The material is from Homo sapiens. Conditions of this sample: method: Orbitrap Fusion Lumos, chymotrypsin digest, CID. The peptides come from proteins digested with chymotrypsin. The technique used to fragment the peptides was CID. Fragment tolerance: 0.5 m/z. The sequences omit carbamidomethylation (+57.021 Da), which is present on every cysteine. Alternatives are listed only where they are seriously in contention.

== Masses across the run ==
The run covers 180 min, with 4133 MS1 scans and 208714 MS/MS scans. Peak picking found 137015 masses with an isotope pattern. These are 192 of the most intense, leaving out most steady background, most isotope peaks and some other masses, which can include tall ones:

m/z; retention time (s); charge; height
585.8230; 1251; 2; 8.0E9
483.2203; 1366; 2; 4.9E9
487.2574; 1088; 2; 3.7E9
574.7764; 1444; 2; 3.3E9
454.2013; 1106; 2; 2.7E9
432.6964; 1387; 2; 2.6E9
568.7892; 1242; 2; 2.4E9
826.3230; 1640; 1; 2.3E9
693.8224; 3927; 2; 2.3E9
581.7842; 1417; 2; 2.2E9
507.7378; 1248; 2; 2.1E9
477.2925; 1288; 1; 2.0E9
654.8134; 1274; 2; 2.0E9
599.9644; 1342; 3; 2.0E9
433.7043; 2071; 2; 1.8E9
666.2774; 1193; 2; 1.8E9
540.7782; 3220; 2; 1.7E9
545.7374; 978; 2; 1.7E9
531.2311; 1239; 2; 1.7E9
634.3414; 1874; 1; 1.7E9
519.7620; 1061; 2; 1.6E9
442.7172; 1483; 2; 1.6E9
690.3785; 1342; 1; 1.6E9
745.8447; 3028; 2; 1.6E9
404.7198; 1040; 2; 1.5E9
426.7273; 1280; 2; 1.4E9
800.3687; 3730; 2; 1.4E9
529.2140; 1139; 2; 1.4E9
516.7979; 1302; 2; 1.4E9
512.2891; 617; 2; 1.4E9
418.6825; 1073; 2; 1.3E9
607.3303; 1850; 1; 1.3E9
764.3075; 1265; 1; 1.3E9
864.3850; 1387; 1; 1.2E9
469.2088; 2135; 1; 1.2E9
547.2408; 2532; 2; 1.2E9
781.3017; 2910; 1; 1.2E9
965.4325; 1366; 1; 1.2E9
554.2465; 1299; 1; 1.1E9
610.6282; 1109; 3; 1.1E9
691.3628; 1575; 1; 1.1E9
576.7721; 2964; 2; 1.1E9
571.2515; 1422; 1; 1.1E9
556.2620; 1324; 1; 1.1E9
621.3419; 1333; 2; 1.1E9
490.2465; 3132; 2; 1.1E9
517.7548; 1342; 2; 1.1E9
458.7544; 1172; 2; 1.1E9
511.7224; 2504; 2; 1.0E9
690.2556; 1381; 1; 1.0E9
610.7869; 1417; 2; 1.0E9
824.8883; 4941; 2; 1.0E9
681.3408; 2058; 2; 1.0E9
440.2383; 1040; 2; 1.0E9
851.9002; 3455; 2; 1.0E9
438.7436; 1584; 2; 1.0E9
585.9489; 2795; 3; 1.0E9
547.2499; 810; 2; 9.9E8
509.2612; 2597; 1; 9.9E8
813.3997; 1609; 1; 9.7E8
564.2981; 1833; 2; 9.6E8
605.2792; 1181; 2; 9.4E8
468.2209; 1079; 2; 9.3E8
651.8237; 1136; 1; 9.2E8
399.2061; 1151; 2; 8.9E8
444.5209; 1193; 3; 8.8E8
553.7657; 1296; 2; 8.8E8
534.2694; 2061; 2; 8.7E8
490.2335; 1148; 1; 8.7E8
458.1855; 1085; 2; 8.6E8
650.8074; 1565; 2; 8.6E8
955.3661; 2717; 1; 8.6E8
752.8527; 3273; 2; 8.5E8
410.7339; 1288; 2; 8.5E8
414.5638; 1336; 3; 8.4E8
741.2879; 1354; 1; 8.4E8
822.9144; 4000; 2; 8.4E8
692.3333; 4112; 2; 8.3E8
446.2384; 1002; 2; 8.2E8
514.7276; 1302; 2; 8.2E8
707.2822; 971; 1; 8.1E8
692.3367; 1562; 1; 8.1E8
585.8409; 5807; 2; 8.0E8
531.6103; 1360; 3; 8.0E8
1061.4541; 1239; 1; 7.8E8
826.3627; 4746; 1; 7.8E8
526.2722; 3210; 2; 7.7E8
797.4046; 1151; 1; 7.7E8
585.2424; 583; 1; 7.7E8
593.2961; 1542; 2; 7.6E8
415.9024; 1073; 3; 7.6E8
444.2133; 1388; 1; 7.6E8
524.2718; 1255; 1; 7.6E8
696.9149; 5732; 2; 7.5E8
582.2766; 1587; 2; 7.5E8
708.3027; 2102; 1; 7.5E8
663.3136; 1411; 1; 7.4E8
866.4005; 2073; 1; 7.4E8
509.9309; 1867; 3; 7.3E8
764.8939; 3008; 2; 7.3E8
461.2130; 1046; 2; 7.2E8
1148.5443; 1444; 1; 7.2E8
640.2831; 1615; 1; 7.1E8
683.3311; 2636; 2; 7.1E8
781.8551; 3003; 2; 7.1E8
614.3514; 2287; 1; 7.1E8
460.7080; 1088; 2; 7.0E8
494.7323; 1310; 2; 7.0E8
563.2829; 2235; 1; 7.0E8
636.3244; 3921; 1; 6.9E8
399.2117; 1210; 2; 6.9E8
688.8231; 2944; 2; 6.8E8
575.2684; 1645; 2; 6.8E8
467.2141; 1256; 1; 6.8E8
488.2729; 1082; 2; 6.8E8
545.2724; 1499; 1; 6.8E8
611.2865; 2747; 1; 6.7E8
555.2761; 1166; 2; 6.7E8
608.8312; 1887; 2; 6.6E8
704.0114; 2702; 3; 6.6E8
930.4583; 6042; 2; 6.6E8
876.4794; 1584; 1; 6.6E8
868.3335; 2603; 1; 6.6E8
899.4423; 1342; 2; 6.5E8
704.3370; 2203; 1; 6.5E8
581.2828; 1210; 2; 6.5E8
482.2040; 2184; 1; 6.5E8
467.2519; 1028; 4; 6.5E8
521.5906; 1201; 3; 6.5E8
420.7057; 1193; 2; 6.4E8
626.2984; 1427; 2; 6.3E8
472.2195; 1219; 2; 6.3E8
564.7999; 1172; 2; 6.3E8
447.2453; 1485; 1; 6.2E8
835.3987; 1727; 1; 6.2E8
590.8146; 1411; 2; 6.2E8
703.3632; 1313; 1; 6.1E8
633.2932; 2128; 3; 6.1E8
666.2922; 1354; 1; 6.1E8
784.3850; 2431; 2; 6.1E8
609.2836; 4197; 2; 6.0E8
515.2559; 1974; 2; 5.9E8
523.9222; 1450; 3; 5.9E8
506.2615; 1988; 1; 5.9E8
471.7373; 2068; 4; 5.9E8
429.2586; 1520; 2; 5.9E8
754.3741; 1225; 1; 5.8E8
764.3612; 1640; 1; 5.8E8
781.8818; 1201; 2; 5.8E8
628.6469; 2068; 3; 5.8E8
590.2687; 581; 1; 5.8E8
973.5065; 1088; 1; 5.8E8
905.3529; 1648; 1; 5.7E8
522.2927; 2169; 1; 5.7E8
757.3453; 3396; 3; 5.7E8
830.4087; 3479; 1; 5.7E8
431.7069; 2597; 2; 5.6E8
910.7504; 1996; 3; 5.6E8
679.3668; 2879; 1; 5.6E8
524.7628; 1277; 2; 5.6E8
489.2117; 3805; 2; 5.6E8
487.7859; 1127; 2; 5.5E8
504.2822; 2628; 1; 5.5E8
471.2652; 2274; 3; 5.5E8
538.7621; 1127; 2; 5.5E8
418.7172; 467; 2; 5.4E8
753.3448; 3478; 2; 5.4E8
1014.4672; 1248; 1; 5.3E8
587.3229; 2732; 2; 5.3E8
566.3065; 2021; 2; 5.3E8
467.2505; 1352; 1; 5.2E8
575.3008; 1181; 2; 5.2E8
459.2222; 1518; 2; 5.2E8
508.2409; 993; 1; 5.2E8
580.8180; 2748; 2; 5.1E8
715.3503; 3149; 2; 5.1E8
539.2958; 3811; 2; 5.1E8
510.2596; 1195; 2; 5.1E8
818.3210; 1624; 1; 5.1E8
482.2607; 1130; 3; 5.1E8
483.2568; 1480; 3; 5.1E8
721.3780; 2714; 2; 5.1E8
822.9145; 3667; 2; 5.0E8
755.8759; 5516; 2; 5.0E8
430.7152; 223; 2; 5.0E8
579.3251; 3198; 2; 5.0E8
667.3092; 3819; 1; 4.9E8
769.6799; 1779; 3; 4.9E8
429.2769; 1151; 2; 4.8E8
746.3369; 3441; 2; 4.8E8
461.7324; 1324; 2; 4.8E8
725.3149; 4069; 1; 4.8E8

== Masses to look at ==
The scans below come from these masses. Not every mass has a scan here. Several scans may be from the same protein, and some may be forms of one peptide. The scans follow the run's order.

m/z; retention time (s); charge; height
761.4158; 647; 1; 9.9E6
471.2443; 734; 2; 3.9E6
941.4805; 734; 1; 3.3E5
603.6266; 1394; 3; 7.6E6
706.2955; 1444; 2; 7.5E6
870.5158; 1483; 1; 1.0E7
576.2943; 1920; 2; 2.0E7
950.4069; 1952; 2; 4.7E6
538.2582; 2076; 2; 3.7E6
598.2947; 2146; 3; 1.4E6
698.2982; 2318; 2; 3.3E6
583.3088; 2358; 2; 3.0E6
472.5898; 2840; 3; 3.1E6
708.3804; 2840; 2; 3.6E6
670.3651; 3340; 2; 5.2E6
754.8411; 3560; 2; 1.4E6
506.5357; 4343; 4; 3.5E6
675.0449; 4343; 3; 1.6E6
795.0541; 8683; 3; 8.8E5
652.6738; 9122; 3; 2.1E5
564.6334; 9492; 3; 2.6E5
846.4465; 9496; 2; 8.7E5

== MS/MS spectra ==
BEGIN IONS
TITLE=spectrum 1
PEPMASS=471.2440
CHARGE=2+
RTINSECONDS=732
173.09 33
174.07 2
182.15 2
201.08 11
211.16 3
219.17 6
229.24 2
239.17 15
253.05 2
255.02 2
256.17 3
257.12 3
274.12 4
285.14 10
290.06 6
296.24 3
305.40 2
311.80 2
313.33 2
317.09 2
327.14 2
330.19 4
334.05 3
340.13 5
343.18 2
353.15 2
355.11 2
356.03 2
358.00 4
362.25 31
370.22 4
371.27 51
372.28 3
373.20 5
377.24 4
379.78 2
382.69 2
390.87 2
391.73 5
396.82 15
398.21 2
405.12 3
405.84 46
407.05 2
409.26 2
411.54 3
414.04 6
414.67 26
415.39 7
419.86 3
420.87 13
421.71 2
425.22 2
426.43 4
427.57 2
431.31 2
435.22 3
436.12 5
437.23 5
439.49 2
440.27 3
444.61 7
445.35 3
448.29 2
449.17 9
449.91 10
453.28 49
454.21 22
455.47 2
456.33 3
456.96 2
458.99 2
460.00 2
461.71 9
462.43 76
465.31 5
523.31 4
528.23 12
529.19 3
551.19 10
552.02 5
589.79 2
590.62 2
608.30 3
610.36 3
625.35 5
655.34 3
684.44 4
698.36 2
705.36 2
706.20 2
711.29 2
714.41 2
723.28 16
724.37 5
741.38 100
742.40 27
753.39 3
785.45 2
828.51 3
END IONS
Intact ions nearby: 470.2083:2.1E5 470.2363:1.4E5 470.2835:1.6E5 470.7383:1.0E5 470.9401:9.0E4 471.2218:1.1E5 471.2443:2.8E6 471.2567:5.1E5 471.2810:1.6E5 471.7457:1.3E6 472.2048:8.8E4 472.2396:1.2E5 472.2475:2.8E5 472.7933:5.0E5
Ion assignments:
741.38,y7
462.43,p-H2O++
371.27,y7++
405.84,b8++
173.09,a2
362.25,b7++ or y7-H2O++
742.40,y7 isotope
723.28,b7
420.87,y8++
528.23,y5
201.08,b2
551.19,b5
219.17,y2
373.20,y4-H2O
552.02,b5 isotope
684.44,y6
608.30,b6
529.19,y5 isotope
334.05,y3
706.20,b7-NH3
Match: TVGRHGDSL
ID confidence: 99%
Source protein: Keratin, type II cytoskeletal 2 epidermal (KRT2, P35908) (or a close relative), a common contaminant

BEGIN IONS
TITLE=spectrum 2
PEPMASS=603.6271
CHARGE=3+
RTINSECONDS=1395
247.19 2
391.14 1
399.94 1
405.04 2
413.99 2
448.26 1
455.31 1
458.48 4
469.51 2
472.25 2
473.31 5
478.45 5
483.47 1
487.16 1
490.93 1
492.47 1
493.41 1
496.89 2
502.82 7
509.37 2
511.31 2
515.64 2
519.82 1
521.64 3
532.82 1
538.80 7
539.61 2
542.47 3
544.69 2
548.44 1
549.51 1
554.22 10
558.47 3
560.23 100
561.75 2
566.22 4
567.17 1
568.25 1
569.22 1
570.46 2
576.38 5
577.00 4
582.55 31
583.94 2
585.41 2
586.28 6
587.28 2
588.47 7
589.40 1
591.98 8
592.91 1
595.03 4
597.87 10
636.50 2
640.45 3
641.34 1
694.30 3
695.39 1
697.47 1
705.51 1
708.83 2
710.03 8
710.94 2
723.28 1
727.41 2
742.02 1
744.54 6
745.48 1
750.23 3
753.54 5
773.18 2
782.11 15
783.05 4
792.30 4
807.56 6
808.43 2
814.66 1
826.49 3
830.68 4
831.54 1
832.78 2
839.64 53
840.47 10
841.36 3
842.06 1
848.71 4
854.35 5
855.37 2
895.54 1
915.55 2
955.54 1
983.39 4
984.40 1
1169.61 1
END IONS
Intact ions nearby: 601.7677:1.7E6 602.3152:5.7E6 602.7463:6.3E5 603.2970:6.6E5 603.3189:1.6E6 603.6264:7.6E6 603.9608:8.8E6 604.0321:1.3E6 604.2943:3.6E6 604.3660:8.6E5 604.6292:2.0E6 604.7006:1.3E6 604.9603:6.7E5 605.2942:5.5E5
Ion assignments:
560.23,b14+++
839.64,b14++
782.11,b13++
554.22,b14-H2O+++
597.87,p-H2O+++
710.03,b11++
753.54,b12++
478.45,b8++
854.35,y7
983.39,y8
640.45,b5
558.47,b9++
826.49,b7
694.30,y6
636.50,b10++
413.99,b7++
585.41,y10++
855.37,y7 isotope
695.39,y6 isotope
641.34,b5 isotope
984.40,y8 isotope
Match: RKLLEGEECRM[Oxidation]SGDL
ID confidence: 99%
Source protein: Keratin, type II cytoskeletal 2 epidermal (KRT2, P35908) (or a close relative), a common contaminant

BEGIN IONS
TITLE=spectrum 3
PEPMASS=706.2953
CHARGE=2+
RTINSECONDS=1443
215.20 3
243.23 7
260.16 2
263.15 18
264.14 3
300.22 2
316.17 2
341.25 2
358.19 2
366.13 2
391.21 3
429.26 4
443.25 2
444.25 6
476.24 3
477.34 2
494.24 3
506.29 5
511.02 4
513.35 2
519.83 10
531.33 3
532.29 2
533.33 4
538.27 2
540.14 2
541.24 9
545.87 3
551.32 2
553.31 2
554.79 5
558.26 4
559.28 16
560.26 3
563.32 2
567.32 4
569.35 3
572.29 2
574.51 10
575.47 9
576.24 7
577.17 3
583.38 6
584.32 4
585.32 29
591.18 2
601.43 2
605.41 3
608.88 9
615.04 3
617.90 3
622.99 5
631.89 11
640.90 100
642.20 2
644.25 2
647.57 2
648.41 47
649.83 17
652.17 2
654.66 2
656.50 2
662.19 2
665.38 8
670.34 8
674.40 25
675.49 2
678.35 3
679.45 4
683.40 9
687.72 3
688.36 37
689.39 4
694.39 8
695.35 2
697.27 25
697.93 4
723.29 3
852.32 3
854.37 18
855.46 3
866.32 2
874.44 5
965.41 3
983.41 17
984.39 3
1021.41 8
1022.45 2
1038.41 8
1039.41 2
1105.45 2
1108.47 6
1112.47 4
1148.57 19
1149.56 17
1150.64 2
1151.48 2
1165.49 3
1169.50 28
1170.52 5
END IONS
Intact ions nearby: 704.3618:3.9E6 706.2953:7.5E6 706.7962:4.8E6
Compared with scan 2, this peptide measures about 397.28 Da lighter. Shared peaks include that scan's y6, y7, y8 and y10++. Shifted by that mass: scan 2's b5 to 243.23 (b2 here), b7 to 429.26 (b4 here).
Ion assignments:
640.90,b11++ or y11-H2O++
585.32,y10++
1169.50,y10
697.27,p-H2O++
854.37,y7
649.83,y11++
983.41,y8
541.24,b5-NH3
1021.41,b8
694.39,y6
243.23,b2
1108.47,b9
1170.52,y10 isotope
874.44,b7
429.26,b4
558.26,b5
1112.47,y9
984.39,y8 isotope
1165.49,b10
215.20,a2
855.46,y7 isotope
965.41,y8-H2O
391.21,y4
538.27,y5
300.22,b3
1022.45,b8 isotope
695.35,y6 isotope
Match: LEGEECRM[Oxidation]SGDL
ID confidence: 99%
Source protein: Keratin, type II cytoskeletal 2 epidermal (KRT2, P35908) (or a close relative), a common contaminant

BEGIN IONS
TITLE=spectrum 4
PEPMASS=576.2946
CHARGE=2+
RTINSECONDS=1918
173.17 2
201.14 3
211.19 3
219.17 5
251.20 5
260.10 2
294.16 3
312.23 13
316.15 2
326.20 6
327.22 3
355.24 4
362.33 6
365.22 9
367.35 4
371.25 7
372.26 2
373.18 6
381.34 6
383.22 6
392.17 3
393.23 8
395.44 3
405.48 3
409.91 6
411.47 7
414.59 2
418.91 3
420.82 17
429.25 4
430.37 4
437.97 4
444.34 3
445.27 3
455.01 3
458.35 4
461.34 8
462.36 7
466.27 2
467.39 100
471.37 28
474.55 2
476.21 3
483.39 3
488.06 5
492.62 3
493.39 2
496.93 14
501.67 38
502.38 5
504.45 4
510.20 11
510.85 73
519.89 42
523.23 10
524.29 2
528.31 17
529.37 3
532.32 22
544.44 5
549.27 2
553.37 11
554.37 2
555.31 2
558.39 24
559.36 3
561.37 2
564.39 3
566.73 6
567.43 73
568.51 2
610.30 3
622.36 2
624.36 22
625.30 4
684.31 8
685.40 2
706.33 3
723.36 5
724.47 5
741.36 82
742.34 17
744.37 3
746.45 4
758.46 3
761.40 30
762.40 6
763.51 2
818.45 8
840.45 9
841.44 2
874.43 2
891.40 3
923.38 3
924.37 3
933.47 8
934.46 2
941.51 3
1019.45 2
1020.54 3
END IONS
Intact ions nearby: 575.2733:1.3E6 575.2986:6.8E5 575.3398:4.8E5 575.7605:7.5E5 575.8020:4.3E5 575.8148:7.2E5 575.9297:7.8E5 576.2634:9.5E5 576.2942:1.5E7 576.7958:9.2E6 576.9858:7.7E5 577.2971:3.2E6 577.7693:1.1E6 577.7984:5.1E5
Compared with scan 1, this peptide measures about 210.10 Da heavier. The peaks in common include scan 1's y2, y5, y6, y7 and y8++. Moved by the same mass, divided by the ion's charge: that scan's b5 to 761.40 (b7 here), b6 to 818.45 (b8 here), b7 to 933.47 (b9 here), b8++ to 510.85 (b10++ here).
Ion assignments:
467.39,b9++
741.36,y7
567.43,p-H2O++
510.85,b10++
761.40,b7
471.37,y9++
624.36,b6
420.82,y8++
742.34,y7 isotope
528.31,y5
312.23,b3
510.20,y5-H2O
840.45,y8
933.47,b9
684.31,y6
393.23,b4-H2O
818.45,b8
373.18,y4-H2O
762.40,b7 isotope
383.22,a4
219.17,y2
723.36,y7-H2O
625.30,b6 isotope
294.16,b3-H2O
529.37,y5 isotope
211.19,b2
201.14,y2-H2O
744.37,b7-NH3
941.51,y9
1020.54,b10
841.44,y8 isotope
934.46,b9 isotope
316.15,y3-H2O
685.40,y6 isotope
Match: [Gln->pyro-Glu]-QVTVGRHGDSL
ID confidence: 99%
Source protein: Keratin, type II cytoskeletal 2 epidermal (KRT2, P35908) (or a close relative), a common contaminant

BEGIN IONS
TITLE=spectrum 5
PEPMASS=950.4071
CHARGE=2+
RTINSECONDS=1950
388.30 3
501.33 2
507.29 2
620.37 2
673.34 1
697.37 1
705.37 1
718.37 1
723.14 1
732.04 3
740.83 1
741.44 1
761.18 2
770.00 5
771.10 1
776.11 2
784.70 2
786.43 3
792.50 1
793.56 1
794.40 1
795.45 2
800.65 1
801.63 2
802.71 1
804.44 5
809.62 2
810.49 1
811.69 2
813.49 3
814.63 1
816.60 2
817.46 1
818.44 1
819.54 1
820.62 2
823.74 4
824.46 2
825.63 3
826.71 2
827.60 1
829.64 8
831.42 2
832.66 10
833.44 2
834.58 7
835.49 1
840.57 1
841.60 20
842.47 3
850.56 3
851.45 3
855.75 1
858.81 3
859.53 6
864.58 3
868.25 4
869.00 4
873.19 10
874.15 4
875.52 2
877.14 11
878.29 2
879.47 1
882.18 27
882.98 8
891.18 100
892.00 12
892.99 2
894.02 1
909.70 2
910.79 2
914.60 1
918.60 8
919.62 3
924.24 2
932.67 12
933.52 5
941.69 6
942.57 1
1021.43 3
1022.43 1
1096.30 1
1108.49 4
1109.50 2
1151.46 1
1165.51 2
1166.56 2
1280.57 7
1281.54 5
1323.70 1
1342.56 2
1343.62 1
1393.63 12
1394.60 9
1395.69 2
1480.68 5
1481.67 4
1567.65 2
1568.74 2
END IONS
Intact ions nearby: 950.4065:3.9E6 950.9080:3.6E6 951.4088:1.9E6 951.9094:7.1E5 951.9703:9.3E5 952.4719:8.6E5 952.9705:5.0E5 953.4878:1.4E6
Against scan 3, this peptide measures about 488.22 Da heavier. Shared peaks include that scan's b8 and b9. Shifted by that mass, divided by the ion's charge: scan 3's y10++ to 829.64 (y15++ here).
Ion assignments:
891.18,b16++
841.60,b15++
1393.63,b12
1394.60,b12 isotope
829.64,y15++
1280.57,b11
941.69,p-H2O++
1480.68,b13
1281.54,b11 isotope
1481.67,b13 isotope
1108.49,b9
1021.43,b8
1109.50,b9 isotope
1022.43,b8 isotope
Match: LEGEECRM[Oxidation]SGDLSSNVT
ID confidence: 99%
Source protein: Keratin, type II cytoskeletal 2 epidermal (KRT2, P35908) (or a close relative), a common contaminant

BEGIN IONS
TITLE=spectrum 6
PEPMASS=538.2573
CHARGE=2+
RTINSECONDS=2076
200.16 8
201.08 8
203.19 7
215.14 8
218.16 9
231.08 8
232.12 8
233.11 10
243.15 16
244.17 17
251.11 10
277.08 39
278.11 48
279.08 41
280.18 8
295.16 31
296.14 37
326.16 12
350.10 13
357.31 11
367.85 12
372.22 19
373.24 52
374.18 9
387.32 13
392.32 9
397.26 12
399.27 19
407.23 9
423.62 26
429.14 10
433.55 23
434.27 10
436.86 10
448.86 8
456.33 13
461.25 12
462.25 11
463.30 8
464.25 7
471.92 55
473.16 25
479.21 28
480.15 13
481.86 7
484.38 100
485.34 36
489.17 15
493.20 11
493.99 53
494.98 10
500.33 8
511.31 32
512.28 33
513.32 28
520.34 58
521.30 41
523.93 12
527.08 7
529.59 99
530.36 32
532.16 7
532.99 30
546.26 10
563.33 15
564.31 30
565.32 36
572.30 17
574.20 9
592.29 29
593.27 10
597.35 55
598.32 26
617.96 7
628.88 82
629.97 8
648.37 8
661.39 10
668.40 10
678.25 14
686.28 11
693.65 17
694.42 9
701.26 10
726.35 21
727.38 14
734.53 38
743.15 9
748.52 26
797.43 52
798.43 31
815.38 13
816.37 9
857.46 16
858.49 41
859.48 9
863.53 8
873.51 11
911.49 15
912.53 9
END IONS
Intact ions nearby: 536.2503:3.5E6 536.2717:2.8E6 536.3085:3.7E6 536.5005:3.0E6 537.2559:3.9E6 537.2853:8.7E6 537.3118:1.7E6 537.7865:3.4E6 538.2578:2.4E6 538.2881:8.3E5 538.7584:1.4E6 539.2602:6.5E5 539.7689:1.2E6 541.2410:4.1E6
Ion assignments:
484.38,y4
529.59,p-H2O++
597.35,y5
797.43,y7
485.34,y4 isotope
798.43,y7 isotope
592.29,b5
479.21,b4
598.32,y5 isotope
726.35,y6
350.10,b3
461.25,b4-H2O
397.26,y3
661.39,b6-H2O
593.27,b5 isotope
251.11,a2 or y2-H2O
574.20,b5-H2O
Match: YDAEISQIH
ID confidence: 99%
Source protein: Keratin, type II cytoskeletal 2 epidermal (KRT2, P35908) (or a close relative), a common contaminant

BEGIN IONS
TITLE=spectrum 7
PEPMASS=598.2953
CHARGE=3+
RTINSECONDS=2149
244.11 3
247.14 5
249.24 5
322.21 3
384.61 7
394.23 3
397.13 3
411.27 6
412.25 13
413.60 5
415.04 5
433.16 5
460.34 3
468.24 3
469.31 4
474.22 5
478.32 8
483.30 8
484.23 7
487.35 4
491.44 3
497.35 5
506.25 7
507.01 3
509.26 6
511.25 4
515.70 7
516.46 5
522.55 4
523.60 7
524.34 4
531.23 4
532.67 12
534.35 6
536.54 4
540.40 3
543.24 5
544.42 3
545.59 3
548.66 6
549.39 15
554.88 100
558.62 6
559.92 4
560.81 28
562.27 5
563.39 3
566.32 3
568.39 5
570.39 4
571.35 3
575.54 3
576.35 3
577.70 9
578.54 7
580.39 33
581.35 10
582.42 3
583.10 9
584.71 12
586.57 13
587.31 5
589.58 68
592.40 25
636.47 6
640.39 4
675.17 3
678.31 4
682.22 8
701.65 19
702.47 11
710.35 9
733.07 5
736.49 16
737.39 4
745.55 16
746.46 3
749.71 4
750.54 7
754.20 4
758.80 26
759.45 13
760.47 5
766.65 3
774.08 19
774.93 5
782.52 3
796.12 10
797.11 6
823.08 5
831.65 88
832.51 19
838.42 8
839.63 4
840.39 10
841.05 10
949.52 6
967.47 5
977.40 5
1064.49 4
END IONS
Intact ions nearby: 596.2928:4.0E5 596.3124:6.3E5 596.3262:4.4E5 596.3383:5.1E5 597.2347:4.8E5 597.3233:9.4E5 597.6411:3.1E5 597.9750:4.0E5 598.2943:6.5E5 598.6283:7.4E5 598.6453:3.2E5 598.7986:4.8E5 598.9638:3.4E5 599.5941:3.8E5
Against scan 2, this peptide measures about 16.00 Da lighter. Recurring here: that scan's b5 and b8++. Moved by the same mass, divided by the ion's charge: scan 2's b12++ to 745.55, b13++ to 774.08, b14++ to 831.65, b14+++ to 554.88, y6 to 678.31.
Ion assignments:
554.88,b14+++
831.65,b14++
592.40,p-H2O+++
774.08,b13++
745.55,b12++
736.49,b12-H2O++
577.70,y10++
483.30,a4
478.32,b8++
838.42,y7
967.47,y8
247.14,y2
640.39,b5
678.31,y6
Match: RKLLEGEECRMSGDL
ID confidence: 99%
Source protein: Keratin, type II cytoskeletal 2 epidermal (KRT2, P35908) (or a close relative), a common contaminant

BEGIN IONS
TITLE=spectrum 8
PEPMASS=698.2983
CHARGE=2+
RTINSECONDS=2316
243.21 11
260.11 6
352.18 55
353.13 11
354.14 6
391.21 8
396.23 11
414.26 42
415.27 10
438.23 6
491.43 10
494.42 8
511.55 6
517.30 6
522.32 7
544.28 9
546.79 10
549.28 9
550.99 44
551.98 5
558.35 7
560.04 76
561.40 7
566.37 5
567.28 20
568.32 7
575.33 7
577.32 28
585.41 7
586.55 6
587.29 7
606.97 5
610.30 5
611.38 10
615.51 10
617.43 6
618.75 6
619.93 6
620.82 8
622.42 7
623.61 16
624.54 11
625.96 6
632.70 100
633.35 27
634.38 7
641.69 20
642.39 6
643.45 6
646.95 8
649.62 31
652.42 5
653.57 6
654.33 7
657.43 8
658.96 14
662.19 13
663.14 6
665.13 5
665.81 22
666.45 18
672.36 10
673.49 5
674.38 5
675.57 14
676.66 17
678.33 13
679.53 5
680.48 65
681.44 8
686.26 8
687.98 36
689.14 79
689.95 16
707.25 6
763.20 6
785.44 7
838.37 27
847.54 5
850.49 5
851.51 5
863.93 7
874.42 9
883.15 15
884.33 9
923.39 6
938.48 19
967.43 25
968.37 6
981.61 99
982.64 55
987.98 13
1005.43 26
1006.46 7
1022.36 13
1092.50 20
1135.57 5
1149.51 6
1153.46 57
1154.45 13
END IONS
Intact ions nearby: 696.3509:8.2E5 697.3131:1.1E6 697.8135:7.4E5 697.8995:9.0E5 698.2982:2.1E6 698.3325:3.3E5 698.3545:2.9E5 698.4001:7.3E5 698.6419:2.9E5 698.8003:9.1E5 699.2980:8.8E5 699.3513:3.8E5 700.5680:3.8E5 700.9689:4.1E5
Compared with scan 3, this peptide measures about 15.99 Da lighter. Shared peaks include scan 3's b2, b5, b7 and y4. Shifted by that mass: scan 3's b8 to 1005.43, b9 to 1092.50, b10 to 1149.51, y5 to 522.32, y6 to 678.33.
Ion assignments:
632.70,b11++ or y11-H2O++
689.14,p-H2O++
1153.46,y10
577.32,y10++
838.37,y7
1005.43,b8
967.43,y8
641.69,y11++
1092.50,b9
1154.45,y10 isotope
678.33,y6
243.21,b2
546.79,b9++
874.42,b7
391.21,y4
522.32,y5
1006.46,b8 isotope
558.35,b5
1149.51,b10
968.37,y8 isotope
679.53,y6 isotope
1135.57,y10-H2O
Match: LEGEECRMSGDL
ID confidence: 99%
Source protein: Keratin, type II cytoskeletal 2 epidermal (KRT2, P35908) (or a close relative), a common contaminant

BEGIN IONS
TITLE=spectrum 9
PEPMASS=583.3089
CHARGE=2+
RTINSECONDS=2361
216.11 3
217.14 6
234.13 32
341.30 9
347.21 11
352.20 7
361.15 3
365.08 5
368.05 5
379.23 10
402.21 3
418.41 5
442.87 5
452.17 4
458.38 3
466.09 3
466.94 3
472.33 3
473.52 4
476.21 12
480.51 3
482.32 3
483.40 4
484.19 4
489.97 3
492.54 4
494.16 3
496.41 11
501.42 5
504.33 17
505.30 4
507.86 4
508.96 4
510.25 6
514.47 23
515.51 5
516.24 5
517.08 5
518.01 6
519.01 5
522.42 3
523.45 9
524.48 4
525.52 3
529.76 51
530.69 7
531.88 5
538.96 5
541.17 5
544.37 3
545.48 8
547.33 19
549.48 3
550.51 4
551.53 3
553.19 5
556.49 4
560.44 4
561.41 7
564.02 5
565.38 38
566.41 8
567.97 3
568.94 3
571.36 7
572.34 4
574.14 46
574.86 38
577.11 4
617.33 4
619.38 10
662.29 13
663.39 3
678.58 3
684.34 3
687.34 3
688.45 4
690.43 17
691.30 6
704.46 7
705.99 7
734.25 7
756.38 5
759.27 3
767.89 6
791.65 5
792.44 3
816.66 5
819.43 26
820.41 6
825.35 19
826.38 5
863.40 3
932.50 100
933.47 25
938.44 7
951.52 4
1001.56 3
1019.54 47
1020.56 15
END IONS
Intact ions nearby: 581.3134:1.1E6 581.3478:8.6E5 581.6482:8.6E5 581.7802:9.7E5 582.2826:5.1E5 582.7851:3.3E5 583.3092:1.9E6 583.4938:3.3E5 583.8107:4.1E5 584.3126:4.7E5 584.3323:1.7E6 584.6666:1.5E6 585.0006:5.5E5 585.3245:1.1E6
Ion assignments:
932.50,b8
1019.54,b9
574.14,p-H2O++
234.13,y2
819.43,b7
933.47,b8 isotope
547.33,y5
825.35,y7
690.43,b6
504.33,b4
1020.56,b9 isotope
662.29,y6
476.21,y4
347.21,y3
619.38,b5
341.30,b3
938.44,y8
820.41,b7 isotope
691.30,b6 isotope
826.38,y7 isotope
505.30,b4 isotope
1001.56,b9-H2O
216.11,y2-H2O
663.39,y6 isotope
Match: KVLYDAEISQ
ID confidence: 95%
Source protein: Keratin, type II cytoskeletal 2 epidermal (KRT2, P35908) (or a close relative), a common contaminant

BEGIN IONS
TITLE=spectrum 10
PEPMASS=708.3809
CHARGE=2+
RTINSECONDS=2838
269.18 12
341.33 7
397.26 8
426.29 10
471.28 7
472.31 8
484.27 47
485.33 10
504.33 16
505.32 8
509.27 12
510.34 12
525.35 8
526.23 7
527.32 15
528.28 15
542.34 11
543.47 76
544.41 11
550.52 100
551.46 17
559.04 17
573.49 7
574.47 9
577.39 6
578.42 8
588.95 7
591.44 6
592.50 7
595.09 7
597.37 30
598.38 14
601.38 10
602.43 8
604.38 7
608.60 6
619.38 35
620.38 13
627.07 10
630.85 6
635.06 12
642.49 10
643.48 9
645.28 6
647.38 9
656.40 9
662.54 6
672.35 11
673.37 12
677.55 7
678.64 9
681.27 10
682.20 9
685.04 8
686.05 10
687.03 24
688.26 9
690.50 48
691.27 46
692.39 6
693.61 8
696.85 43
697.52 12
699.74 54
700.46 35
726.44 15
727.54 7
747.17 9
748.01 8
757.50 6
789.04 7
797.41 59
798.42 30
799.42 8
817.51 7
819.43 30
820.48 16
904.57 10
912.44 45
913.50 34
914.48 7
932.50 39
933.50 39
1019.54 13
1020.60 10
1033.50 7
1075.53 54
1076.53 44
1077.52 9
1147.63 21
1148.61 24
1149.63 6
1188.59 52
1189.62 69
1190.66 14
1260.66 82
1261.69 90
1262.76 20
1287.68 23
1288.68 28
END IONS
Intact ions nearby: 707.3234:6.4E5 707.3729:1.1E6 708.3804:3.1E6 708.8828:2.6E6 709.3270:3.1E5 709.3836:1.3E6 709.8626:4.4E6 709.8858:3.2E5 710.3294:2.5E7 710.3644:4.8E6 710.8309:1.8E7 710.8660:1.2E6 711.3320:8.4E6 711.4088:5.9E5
Compared with scan 9, this peptide measures about 250.14 Da heavier. Recurring here: that scan's b3, b4, b5, b6, b7, b8 and b9. Moved by the same mass: that scan's y2 to 484.27 (y4 here), y3 to 597.37 (y5 here), y4 to 726.44 (y6 here), y5 to 797.41 (y7 here), y6 to 912.44 (y8 here).
Ion assignments:
1260.66,b11
797.41,y7
699.74,p-H2O++
1075.53,y9
1188.59,y10
690.50,b6
484.27,y4
912.44,y8
1076.53,y9 isotope
932.50,b8
619.38,b5
798.42,y7 isotope
597.37,y5
819.43,b7
1287.68,y11
1147.63,b10
504.33,b4
820.48,b7 isotope
726.44,y6
598.38,y5 isotope
620.38,b5 isotope
1019.54,b9
269.18,y2
673.37,b6-NH3
672.35,b6-H2O
1020.60,b9 isotope
485.33,y4 isotope
601.38,b5-H2O
904.57,a8
574.47,b10++
397.26,y3
727.54,y6 isotope
341.33,b3
630.85,b11++
591.44,a5
Match: KVLYDAEISQIH
ID confidence: 99%
Source protein: Keratin, type II cytoskeletal 2 epidermal (KRT2, P35908) (or a close relative), a common contaminant

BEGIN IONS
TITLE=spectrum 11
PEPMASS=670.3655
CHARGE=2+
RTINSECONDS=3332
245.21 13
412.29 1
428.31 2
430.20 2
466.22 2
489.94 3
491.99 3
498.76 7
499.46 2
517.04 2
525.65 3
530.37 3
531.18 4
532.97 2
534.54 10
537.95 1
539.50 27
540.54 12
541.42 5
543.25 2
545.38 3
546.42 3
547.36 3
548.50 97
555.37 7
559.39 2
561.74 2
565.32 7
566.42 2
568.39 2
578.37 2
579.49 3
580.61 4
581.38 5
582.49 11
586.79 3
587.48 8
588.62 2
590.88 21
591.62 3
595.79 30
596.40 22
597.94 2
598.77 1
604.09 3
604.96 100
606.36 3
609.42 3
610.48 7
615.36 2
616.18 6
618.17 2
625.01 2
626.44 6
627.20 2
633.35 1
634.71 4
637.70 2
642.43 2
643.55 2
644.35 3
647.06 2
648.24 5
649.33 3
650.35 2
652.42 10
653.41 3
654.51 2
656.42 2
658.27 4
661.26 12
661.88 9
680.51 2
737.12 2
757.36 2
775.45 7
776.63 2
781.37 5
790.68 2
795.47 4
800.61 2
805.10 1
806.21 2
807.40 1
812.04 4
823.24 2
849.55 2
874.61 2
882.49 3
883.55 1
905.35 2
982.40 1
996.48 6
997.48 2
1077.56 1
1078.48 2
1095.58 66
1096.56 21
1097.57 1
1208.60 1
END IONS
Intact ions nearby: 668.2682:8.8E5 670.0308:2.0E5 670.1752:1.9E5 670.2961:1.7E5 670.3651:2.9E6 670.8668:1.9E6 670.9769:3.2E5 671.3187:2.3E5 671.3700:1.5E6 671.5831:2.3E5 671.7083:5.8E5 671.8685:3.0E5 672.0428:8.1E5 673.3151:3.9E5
Ion assignments:
604.96,b11++ or y11-H2O++
548.50,b10++
1095.58,b10
595.79,b11-H2O++
539.50,b10-H2O++
1096.56,b10 isotope
245.21,y2
661.26,p-H2O++
565.32,b5
775.45,y7
996.48,b9
781.37,b7
882.49,b8
566.42,b5 isotope
997.48,b9 isotope
776.63,y7 isotope
883.55,b8 isotope
Match: IHQSVTDTNVIL
ID confidence: 95%
Source protein: Keratin, type II cytoskeletal 2 epidermal (KRT2, P35908) (or a close relative), a common contaminant

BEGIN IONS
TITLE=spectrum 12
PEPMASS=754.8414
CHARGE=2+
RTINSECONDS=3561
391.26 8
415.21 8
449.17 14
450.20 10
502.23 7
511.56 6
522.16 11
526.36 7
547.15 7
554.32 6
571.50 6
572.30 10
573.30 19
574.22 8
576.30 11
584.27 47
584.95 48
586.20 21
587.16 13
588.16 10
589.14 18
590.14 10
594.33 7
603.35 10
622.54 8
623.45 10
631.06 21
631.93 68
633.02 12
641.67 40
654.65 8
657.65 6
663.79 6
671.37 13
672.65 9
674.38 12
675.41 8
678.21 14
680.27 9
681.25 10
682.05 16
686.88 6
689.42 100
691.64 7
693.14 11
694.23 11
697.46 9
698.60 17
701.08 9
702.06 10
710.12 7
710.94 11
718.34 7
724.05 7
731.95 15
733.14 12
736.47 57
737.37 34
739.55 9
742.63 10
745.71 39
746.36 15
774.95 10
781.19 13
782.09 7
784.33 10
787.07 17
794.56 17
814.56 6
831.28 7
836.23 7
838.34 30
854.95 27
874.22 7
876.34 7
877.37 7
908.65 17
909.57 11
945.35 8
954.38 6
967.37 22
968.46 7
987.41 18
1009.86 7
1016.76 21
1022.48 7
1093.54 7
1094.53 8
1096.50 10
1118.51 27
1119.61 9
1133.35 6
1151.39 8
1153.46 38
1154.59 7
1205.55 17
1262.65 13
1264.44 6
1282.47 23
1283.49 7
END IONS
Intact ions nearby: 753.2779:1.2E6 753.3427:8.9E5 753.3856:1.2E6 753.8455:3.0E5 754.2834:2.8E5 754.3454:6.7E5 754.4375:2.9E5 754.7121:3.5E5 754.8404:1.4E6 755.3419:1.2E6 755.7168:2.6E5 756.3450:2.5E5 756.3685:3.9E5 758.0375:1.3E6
Relative to scan 8, this peptide measures about 113.09 Da heavier. Shared peaks include that scan's y4, y5, y6, y7, y8, y10 and y11++. Shifted by that mass: scan 8's b5 to 671.37 (b6 here), b7 to 987.41 (b8 here), b8 to 1118.51 (b9 here), b9 to 1205.55 (b10 here), b10 to 1262.65 (b11 here).
Ion assignments:
689.42,b12++ or y12-H2O++
631.93,b11++
641.67,y11++
745.71,p-H2O++
1153.46,y10
838.34,y7
1118.51,b9
1282.47,y11
967.37,y8
987.41,b8
1205.55,b10
678.21,y6
671.37,b6
1262.65,b11
522.16,y5
1096.50,y9
1119.61,b9 isotope
391.26,y4
831.28,b7
1154.59,y10 isotope
968.46,y8 isotope
1283.49,y11 isotope
1264.44,y11-H2O
Match: LLEGEECRMSGDL
ID confidence: 99%
Source protein: Keratin, type II cytoskeletal 2 epidermal (KRT2, P35908) (or a close relative), a common contaminant

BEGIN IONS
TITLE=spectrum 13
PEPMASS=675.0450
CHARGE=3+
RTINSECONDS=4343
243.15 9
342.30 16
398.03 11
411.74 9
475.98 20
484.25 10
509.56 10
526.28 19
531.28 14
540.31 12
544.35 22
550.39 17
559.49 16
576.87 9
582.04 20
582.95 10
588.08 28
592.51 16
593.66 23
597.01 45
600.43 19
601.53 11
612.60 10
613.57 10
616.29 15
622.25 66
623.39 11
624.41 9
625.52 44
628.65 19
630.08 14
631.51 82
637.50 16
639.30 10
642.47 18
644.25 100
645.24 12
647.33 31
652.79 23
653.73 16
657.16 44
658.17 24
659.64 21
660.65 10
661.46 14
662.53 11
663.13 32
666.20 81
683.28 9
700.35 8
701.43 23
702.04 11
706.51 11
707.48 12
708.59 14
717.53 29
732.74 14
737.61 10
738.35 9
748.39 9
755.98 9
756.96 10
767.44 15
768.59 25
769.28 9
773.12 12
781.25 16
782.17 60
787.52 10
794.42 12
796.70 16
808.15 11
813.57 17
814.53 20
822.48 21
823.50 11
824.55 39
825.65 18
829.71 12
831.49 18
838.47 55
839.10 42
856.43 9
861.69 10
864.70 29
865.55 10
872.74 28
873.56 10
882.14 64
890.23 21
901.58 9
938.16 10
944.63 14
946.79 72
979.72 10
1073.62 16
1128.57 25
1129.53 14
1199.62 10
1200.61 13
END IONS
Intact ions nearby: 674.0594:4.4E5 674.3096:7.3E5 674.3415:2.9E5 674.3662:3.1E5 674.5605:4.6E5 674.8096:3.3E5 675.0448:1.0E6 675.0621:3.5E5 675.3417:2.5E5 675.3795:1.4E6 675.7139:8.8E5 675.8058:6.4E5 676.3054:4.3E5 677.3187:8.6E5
Ion assignments:
631.51,b17+++
946.79,b17++
622.25,b6
882.14,b16++
782.17,b14++
838.47,b15++
597.01,b11++
717.53,b13++
701.43,y12++
822.48,b8
475.98,b9++
831.49,y7
1073.62,y9
944.63,y8
540.31,b10++
823.50,b8 isotope
623.39,b6 isotope
787.52,y14++
411.74,b8++
Match: VGRHGDSLKEIKIEISEL
ID confidence: 99%
Source protein: Keratin, type II cytoskeletal 2 epidermal (KRT2, P35908) (or a close relative), a common contaminant

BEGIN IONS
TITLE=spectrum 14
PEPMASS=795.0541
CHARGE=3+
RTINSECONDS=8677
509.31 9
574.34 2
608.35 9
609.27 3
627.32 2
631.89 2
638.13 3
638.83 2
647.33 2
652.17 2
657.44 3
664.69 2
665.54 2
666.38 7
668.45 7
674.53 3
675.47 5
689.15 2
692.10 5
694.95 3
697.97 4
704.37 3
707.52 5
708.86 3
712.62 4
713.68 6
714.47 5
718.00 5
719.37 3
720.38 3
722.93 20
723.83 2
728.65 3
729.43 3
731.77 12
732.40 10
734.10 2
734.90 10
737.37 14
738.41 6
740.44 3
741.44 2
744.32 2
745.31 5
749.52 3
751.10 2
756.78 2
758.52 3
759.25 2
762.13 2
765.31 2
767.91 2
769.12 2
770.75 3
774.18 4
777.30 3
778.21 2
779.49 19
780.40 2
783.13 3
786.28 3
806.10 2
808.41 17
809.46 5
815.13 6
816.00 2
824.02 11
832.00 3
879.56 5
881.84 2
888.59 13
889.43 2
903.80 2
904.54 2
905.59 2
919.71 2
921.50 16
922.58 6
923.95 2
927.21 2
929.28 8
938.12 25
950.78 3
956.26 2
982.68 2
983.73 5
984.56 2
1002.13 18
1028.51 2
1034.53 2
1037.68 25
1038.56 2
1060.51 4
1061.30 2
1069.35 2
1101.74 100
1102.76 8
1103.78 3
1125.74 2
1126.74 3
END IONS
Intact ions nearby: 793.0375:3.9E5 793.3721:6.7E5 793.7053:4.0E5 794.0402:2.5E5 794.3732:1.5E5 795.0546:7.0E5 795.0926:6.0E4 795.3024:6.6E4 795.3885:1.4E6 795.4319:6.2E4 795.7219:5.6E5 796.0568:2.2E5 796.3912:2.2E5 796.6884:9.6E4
Ion assignments:
1101.74,b20++
938.12,b17++
1037.68,b19++
722.93,b13-H2O++
779.49,b14-H2O++
1002.13,b18++
808.41,y7
921.50,y8
737.37,y6
888.59,b16++
731.77,b13++
824.02,b15++
734.90,b20+++
509.31,y4
608.35,y5
922.58,y8 isotope
738.41,y6 isotope
809.46,y7 isotope
609.27,y5 isotope
Match: SMDNSRN[Deamidated]LDLDSIIAEVKAQY
ID confidence: 50%
Next best: SMDN[Deamidated]SRNLDLDSIIAEVKAQY 40%
Source protein: Keratin, type II cytoskeletal 2 epidermal (KRT2, P35908) (or a close relative), a common contaminant

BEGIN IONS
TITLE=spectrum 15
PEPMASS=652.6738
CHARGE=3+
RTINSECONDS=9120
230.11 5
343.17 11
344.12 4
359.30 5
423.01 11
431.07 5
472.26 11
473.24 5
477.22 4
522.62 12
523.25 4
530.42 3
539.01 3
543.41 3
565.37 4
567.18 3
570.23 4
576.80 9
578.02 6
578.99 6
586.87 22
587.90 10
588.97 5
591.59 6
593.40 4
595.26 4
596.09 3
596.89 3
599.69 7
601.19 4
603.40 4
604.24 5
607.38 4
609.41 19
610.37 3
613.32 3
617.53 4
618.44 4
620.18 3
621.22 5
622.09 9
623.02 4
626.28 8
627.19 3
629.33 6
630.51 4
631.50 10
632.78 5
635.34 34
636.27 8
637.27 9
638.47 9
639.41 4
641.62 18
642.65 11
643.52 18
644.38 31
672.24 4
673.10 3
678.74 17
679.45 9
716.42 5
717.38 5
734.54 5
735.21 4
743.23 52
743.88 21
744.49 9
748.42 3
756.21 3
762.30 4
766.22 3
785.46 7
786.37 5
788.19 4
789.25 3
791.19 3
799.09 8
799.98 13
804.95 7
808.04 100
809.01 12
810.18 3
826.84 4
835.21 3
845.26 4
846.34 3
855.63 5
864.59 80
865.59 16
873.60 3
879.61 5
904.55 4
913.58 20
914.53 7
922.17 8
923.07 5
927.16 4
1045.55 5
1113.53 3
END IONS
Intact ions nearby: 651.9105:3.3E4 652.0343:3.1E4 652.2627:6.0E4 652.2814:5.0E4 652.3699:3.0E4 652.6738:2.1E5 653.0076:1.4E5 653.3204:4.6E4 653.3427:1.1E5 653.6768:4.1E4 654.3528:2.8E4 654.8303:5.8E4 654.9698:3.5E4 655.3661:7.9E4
Ion assignments:
743.23,y13++ or b13++
644.38,a6
678.74,y12++
522.62,y9++
472.26,y4 or b4
423.01,y7++ or y11-H2O+++
343.17,b3
785.46,b7
716.42,y6
230.11,b2
359.30,y3
601.19,b5
672.24,b6
Match: NDLEEALQQAKEDLARL
ID confidence: 99%
Source protein: Keratin, type II cytoskeletal 2 epidermal (KRT2, P35908) (or a close relative), a common contaminant

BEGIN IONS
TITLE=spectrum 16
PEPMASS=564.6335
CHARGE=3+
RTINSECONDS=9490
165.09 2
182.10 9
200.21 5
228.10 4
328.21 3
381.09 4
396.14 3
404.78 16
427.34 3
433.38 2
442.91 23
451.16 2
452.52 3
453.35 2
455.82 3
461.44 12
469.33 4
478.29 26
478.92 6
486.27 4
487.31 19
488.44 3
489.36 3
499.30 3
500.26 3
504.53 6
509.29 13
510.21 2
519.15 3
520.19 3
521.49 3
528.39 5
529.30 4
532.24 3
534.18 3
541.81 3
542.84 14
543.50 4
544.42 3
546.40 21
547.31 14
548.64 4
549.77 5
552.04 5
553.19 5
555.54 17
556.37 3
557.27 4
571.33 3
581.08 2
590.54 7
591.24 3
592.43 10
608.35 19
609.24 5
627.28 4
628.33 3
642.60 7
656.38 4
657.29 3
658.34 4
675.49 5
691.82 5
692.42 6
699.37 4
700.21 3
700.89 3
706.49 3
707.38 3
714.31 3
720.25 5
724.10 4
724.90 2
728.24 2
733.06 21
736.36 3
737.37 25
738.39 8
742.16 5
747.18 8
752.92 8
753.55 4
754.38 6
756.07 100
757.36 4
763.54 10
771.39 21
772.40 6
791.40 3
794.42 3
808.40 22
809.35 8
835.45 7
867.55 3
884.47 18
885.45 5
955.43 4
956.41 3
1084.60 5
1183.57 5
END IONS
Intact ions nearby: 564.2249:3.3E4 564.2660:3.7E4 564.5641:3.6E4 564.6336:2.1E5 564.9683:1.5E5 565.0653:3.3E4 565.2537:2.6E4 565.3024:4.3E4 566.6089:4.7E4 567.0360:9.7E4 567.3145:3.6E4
Ion assignments:
756.07,b14++
478.29,b9++
737.37,y6
442.91,b8++
808.40,y7
771.39,b7
733.06,y13++
608.35,y5
884.47,b8
404.78,y7++
542.84,b10++
509.29,y4
461.44,y8++
592.43,b11++
182.10,y1
738.39,y6 isotope
747.18,b14-H2O++
809.35,y7 isotope
772.40,b7 isotope
1084.60,b10
885.45,b8 isotope
1183.57,b11
675.49,y12++
609.24,y5 isotope
228.10,b2
955.43,b9
658.34,b6
656.38,b12++
381.09,y3
956.41,b9 isotope
571.33,b5
510.21,y4 isotope
Match: NLDLDSIIAEVKAQY
ID confidence: 99%
Source protein: Keratin, type II cytoskeletal 2 epidermal (KRT2, P35908) (or a close relative), a common contaminant

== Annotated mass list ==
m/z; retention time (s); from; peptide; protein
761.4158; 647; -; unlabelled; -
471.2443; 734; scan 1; TVGRHGDSL; KRT2 (or a close relative), a contaminant
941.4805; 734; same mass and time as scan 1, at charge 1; TVGRHGDSL; KRT2 (or a close relative), a contaminant
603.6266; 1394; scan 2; RKLLEGEECRM[Oxidation]SGDL; KRT2 (or a close relative), a contaminant
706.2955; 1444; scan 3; LEGEECRM[Oxidation]SGDL; KRT2 (or a close relative), a contaminant
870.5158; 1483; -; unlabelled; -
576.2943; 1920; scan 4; [Gln->pyro-Glu]-QVTVGRHGDSL; KRT2 (or a close relative), a contaminant
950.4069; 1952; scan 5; LEGEECRM[Oxidation]SGDLSSNVT; KRT2 (or a close relative), a contaminant
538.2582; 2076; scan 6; YDAEISQIH; KRT2 (or a close relative), a contaminant
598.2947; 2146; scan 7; RKLLEGEECRMSGDL; KRT2 (or a close relative), a contaminant
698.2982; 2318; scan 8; LEGEECRMSGDL; KRT2 (or a close relative), a contaminant
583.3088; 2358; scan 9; KVLYDAEISQ; KRT2 (or a close relative), a contaminant
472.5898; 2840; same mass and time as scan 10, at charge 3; KVLYDAEISQIH; KRT2 (or a close relative), a contaminant
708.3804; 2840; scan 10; KVLYDAEISQIH; KRT2 (or a close relative), a contaminant
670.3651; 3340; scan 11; IHQSVTDTNVIL; KRT2 (or a close relative), a contaminant
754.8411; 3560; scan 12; LLEGEECRMSGDL; KRT2 (or a close relative), a contaminant
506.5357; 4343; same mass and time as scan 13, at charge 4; VGRHGDSLKEIKIEISEL; KRT2 (or a close relative), a contaminant
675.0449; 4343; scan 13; VGRHGDSLKEIKIEISEL; KRT2 (or a close relative), a contaminant
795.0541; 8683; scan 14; SMDNSRN[Deamidated]LDLDSIIAEVKAQY (site uncertain); KRT2 (or a close relative), a contaminant
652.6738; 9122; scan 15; NDLEEALQQAKEDLARL; KRT2 (or a close relative), a contaminant
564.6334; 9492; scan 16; NLDLDSIIAEVKAQY; KRT2 (or a close relative), a contaminant
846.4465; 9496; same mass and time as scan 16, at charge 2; NLDLDSIIAEVKAQY; KRT2 (or a close relative), a contaminant

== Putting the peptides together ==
- Scans 1, 2, 3, 4, 5, 6, 7, 8, 9, 10, 11, 12, 13, 14, 15 and 16: 14 peptides of Keratin, type II cytoskeletal 2 epidermal (KRT2, P35908), a common contaminant. These scans cover residues 314-356, 379-399, 443-459 and 481-500 of its 639 residues. 2 of the peptides could also come from a close relative.